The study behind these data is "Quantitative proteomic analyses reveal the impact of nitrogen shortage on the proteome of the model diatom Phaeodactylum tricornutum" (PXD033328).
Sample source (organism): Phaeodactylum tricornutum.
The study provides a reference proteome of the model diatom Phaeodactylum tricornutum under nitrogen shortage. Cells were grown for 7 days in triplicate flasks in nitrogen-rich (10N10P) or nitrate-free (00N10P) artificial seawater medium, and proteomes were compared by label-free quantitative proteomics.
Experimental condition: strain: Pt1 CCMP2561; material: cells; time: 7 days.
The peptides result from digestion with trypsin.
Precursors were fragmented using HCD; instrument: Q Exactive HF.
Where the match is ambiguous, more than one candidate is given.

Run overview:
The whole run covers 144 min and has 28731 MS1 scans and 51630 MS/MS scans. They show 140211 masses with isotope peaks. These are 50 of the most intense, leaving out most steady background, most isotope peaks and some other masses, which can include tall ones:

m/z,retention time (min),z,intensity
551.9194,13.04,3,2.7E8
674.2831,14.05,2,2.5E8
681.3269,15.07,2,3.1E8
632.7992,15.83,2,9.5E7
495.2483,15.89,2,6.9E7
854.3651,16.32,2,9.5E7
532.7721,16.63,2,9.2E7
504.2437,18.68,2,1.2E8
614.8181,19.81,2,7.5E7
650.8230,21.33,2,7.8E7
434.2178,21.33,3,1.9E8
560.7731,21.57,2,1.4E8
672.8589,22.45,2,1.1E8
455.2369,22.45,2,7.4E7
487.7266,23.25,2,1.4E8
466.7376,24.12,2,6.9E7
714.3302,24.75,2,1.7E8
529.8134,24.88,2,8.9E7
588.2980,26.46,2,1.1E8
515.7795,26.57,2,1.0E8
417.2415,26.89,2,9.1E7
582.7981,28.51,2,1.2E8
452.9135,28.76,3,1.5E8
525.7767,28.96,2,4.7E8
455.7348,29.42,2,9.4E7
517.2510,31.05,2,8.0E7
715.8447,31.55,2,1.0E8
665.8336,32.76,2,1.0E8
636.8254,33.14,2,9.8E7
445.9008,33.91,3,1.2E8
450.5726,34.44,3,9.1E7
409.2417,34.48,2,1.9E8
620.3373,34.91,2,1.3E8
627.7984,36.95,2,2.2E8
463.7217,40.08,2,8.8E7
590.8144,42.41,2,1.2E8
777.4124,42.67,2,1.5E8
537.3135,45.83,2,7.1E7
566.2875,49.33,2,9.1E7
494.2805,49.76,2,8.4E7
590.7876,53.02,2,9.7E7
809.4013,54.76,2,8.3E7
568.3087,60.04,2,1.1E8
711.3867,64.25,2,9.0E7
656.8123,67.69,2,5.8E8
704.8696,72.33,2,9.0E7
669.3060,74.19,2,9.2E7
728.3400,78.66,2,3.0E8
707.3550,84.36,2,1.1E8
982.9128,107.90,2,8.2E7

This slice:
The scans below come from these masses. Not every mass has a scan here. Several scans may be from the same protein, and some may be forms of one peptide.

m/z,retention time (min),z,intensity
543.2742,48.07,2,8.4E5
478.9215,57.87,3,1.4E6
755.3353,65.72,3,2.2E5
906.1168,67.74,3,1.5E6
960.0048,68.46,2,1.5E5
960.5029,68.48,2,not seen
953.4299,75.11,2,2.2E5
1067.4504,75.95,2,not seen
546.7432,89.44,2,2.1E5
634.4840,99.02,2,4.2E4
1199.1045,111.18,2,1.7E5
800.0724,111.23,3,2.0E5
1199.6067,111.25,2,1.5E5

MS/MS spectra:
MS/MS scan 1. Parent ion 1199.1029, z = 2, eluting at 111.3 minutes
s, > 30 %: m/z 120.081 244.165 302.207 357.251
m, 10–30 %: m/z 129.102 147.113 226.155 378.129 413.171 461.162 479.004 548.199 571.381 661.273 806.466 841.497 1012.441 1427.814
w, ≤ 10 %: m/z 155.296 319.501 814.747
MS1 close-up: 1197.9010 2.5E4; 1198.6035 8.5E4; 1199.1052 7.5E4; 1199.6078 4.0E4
Best match: DDFTSLGSFGSVDQVAAQTILPK via the M+1 peak
Certainty: 90%
Source protein: PsbP C-terminal domain-containing protein (PTTT1_LOCUS47883, A0A8J9X9D9)
What each peak is: y1 at 147.113 | y2 at 244.165 | y3 at 357.251 | y5 at 571.381 | b3 at 378.129 | y1-H2O at 129.102 | y2-H2O at 226.155 | b4-H2O at 461.162 | b5-H2O at 548.199 | immonium F at 120.081

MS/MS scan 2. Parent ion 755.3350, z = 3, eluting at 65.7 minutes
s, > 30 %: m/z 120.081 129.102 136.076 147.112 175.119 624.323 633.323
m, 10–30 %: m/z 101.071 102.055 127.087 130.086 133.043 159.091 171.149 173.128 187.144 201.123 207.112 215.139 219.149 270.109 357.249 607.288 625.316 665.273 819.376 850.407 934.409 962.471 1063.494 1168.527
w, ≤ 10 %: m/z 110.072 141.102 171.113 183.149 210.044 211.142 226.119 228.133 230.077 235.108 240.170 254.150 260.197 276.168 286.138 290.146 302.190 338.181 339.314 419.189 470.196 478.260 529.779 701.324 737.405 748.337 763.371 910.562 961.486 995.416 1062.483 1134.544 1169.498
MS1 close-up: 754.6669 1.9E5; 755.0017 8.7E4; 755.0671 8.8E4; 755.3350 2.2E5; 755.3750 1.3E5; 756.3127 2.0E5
Best match: KEYEDIC[Carbamidomethyl]GVSFDADTLEDR via the M+2 peak
Certainty: 99%
Source protein: Stearoyl-ACP desaturase (SAD, A0A1P8BJV2)
What each peak is: y1 at 175.119 | y2 at 290.146 | y3 at 419.189 | y5 at 633.323 | y6 at 748.337 | y7 at 819.376 | y8 at 934.409 | y10 at 1168.527 | b5 at 665.273 | b8 at 995.416 | immonium E at 102.055 | immonium F at 120.081 | immonium C(cam) at 133.043 | immonium Y at 136.076

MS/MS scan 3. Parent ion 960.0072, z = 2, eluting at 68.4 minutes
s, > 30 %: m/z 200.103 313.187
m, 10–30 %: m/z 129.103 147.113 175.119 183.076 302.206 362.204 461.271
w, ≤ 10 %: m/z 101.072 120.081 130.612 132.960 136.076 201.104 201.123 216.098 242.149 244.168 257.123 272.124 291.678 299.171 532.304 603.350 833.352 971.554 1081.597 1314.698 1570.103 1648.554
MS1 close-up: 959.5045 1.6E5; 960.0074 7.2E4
Best match: AQIAGVDVEATM[Oxidation]LAAVSQK via the M+1 peak
Certainty: 90%
Source protein: PsbP C-terminal domain-containing protein (PTTT1_LOCUS47883, A0A8J9X9D9)
What each peak is: y1 at 147.113 | y3 at 362.204 | y4 at 461.271 | y5 at 532.304 | y6 at 603.350 | b2 at 200.103 | b3 at 313.187 | y1-H2O at 129.103 | y10-CH4SO at 971.554 | y13-CH4SO at 1314.698 | b2-NH3 at 183.076 | internal SQ at 216.098 | internal QI at 242.149 | internal GVD at 272.124 | immonium Q at 101.072 | b2 iso1 at 201.104

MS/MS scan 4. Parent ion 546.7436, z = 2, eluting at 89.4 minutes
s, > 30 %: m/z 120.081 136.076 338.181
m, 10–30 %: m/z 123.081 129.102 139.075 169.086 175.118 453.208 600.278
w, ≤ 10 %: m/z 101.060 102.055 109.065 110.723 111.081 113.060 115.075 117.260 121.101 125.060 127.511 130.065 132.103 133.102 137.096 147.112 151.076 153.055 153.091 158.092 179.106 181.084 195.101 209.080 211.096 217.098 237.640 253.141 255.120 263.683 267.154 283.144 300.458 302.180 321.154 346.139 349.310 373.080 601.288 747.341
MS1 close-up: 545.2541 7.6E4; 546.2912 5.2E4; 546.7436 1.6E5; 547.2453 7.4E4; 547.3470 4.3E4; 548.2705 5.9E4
Best match: [Gln->pyro-Glu]-QAYFFDYR
Certainty: 99%
Source protein: PsbP C-terminal domain-containing protein (PTTT1_LOCUS47883, A0A8J9X9D9)
What each peak is: y1 at 175.118 | y2 at 338.181 | y3 at 453.208 | y4 at 600.278 | y5 at 747.341 | b3 at 346.139 | y1-NH3 at 158.092 | y2-NH3 at 321.154 | immonium F at 120.081 | immonium Y at 136.076

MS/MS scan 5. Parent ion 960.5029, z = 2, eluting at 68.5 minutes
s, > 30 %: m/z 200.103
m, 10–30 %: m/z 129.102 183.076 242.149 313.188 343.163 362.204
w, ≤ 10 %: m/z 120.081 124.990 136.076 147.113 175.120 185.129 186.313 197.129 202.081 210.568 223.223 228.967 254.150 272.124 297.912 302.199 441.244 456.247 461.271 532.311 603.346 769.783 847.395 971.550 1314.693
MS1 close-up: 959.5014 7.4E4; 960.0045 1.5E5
Best match: AQIAGVDVEATM[Oxidation]LAAVSQK via the M+2 peak
Certainty: 90%
Source protein: PsbP C-terminal domain-containing protein (PTTT1_LOCUS47883, A0A8J9X9D9)
What each peak is: y1 at 147.113 | y3 at 362.204 | y4 at 461.271 | y5 at 532.311 | y6 at 603.346 | b2 at 200.103 | b3 at 313.188 | b5 at 441.244 | y1-H2O at 129.102 | y10-CH4SO at 971.550 | y13-CH4SO at 1314.693 | b2-NH3 at 183.076 | internal IA at 185.129 | internal QI at 242.149 | internal GVD at 272.124 | internal AGVD at 343.163

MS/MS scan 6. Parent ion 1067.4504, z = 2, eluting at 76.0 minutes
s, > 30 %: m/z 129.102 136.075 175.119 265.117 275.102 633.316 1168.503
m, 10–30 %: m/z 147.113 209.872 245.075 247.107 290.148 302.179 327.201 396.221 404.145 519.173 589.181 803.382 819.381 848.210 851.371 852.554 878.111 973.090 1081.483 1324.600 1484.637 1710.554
Best match: EYEDIC[Carbamidomethyl]GVSFDADTLEDR
Certainty: 90%
Source protein: Stearoyl-ACP desaturase (SAD, A0A1P8BJV2)
What each peak is: y1 at 175.119 | y2 at 290.148 | y5 at 633.316 | y7 at 819.381 | y9 at 1081.483 | y10 at 1168.503 | y12 at 1324.600 | y13 at 1484.637 | b2-H2O at 275.102 | b3-H2O at 404.145 | b4-H2O at 519.173 | a2 at 265.117 | internal ED at 245.075 | immonium Y at 136.075

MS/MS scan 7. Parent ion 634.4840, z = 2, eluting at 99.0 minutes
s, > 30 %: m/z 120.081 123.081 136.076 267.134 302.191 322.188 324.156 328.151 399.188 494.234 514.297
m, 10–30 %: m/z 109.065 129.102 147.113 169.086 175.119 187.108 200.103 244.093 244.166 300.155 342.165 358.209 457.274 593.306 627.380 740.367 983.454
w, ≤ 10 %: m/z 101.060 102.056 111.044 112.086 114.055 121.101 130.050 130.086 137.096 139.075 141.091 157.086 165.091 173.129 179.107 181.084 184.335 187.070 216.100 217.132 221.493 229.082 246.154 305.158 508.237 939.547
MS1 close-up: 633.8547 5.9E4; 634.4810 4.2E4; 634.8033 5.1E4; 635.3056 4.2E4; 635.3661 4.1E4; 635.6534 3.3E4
Best match: unknown

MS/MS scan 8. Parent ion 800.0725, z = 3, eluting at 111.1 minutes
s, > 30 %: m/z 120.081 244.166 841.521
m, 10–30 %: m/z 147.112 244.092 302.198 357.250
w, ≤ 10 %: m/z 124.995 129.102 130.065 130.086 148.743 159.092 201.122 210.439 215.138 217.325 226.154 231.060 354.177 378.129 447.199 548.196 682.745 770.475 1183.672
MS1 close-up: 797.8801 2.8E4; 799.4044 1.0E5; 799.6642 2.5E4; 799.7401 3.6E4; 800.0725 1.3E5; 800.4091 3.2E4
Best match: DDFTSLGSFGSVDQVAAQTILPK via the M+2 peak
Certainty: 90%
Source protein: PsbP C-terminal domain-containing protein (PTTT1_LOCUS47883, A0A8J9X9D9)
What each peak is: y1 at 147.112 | y2 at 244.166 | y3 at 357.250 | y7 at 770.475 | y8 at 841.521 | y11 at 1183.672 | b2 at 231.060 | b3 at 378.129 | y1-H2O at 129.102 | y1-NH3 at 130.086 | y2-H2O at 226.154 | b5-H2O at 548.196 | internal SL at 201.122 | internal TI at 215.138 | internal DQ at 244.092 | immonium F at 120.081

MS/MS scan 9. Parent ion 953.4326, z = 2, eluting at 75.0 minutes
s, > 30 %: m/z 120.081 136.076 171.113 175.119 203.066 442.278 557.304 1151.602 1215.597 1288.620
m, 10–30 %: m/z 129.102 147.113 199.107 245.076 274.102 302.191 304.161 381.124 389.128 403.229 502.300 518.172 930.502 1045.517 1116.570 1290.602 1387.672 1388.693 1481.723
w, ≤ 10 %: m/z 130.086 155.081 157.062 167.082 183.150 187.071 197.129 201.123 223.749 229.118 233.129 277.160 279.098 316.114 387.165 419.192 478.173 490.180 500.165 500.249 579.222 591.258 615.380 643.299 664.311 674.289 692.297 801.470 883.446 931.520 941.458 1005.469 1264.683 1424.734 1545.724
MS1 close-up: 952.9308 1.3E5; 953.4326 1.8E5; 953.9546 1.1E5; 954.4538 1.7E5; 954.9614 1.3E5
Best match: SDADEVGDADEWIVVER via the M+1 peak
Certainty: 99%
Source protein: SET domain-containing protein (PHATRDRAFT_bd1764, B7S4G9)
What each peak is: y1 at 175.119 | y2 at 304.161 | y3 at 403.229 | y4 at 502.300 | y5 at 615.380 | y6 at 801.470 | y7 at 930.502 | y8 at 1045.517 | y9 at 1116.570 | y11 at 1288.620 | y12 at 1387.672 | b2 at 203.066 | b3 at 274.102 | b4 at 389.128 | b5 at 518.172 | b5-H2O at 500.165 | a5 at 490.180 | internal ADE at 316.114

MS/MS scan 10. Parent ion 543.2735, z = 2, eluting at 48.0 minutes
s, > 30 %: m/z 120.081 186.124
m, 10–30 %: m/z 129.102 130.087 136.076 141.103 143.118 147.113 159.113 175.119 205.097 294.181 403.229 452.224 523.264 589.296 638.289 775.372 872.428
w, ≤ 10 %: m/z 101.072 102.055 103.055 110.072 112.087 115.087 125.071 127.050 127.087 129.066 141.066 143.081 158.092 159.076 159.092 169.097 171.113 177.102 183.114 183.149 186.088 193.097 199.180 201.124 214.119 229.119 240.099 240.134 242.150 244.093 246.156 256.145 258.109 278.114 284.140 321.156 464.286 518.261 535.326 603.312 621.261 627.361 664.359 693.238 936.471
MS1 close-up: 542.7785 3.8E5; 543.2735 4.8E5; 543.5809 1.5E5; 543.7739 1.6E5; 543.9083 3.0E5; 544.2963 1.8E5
Best match: NVPWADVER
Certainty: 99%
Source protein: SET domain-containing protein (PHATRDRAFT_bd1764, B7S4G9)
What each peak is: y1 at 175.119 | y3 at 403.229 | y4 at 518.261 | y5 at 589.296 | y6 at 775.372 | y7 at 872.428 | b2 at 214.119 | y1-NH3 at 158.092 | a2 at 186.124 | immonium E at 102.055 | immonium R-NH3 at 112.087 | immonium W at 159.092

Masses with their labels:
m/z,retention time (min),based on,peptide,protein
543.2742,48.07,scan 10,NVPWADVER,SET domain-containing protein (B7S4G9)
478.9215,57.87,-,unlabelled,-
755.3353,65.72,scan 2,KEYEDIC[Carbamidomethyl]GVSFDADTLEDR via the M+2 peak,SAD
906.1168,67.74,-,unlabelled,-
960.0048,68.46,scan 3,AQIAGVDVEATM[Oxidation]LAAVSQK via the M+1 peak,PsbP C-terminal domain-containing protein (A0A8J9X9D9)
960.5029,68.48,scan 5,AQIAGVDVEATM[Oxidation]LAAVSQK via the M+2 peak,PsbP C-terminal domain-containing protein (A0A8J9X9D9)
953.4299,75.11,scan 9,SDADEVGDADEWIVVER via the M+1 peak,SET domain-containing protein (B7S4G9)
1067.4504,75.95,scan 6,EYEDIC[Carbamidomethyl]GVSFDADTLEDR,SAD
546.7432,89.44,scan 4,[Gln->pyro-Glu]-QAYFFDYR,PsbP C-terminal domain-containing protein (A0A8J9X9D9)
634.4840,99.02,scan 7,unlabelled,-
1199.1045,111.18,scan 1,DDFTSLGSFGSVDQVAAQTILPK via the M+1 peak,PsbP C-terminal domain-containing protein (A0A8J9X9D9)
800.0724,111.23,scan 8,DDFTSLGSFGSVDQVAAQTILPK via the M+2 peak,PsbP C-terminal domain-containing protein (A0A8J9X9D9)
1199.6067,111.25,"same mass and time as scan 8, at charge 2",DDFTSLGSFGSVDQVAAQTILPK via the M+2 peak,PsbP C-terminal domain-containing protein (A0A8J9X9D9)

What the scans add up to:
- Scans 1, 3, 4, 5 and 8: 3 peptides of PsbP C-terminal domain-containing protein (PTTT1_LOCUS47883, A0A8J9X9D9). These scans cover residues 113-162 of its 223 residues.
- Scans 2 and 6: 2 peptides of Stearoyl-ACP desaturase (SAD, A0A1P8BJV2). These scans cover residues 48-66 of its 408 residues.
- Scans 9 and 10: 2 peptides of SET domain-containing protein (PHATRDRAFT_bd1764, B7S4G9). These scans cover residues 296-304 and 657-673 of its 720 residues.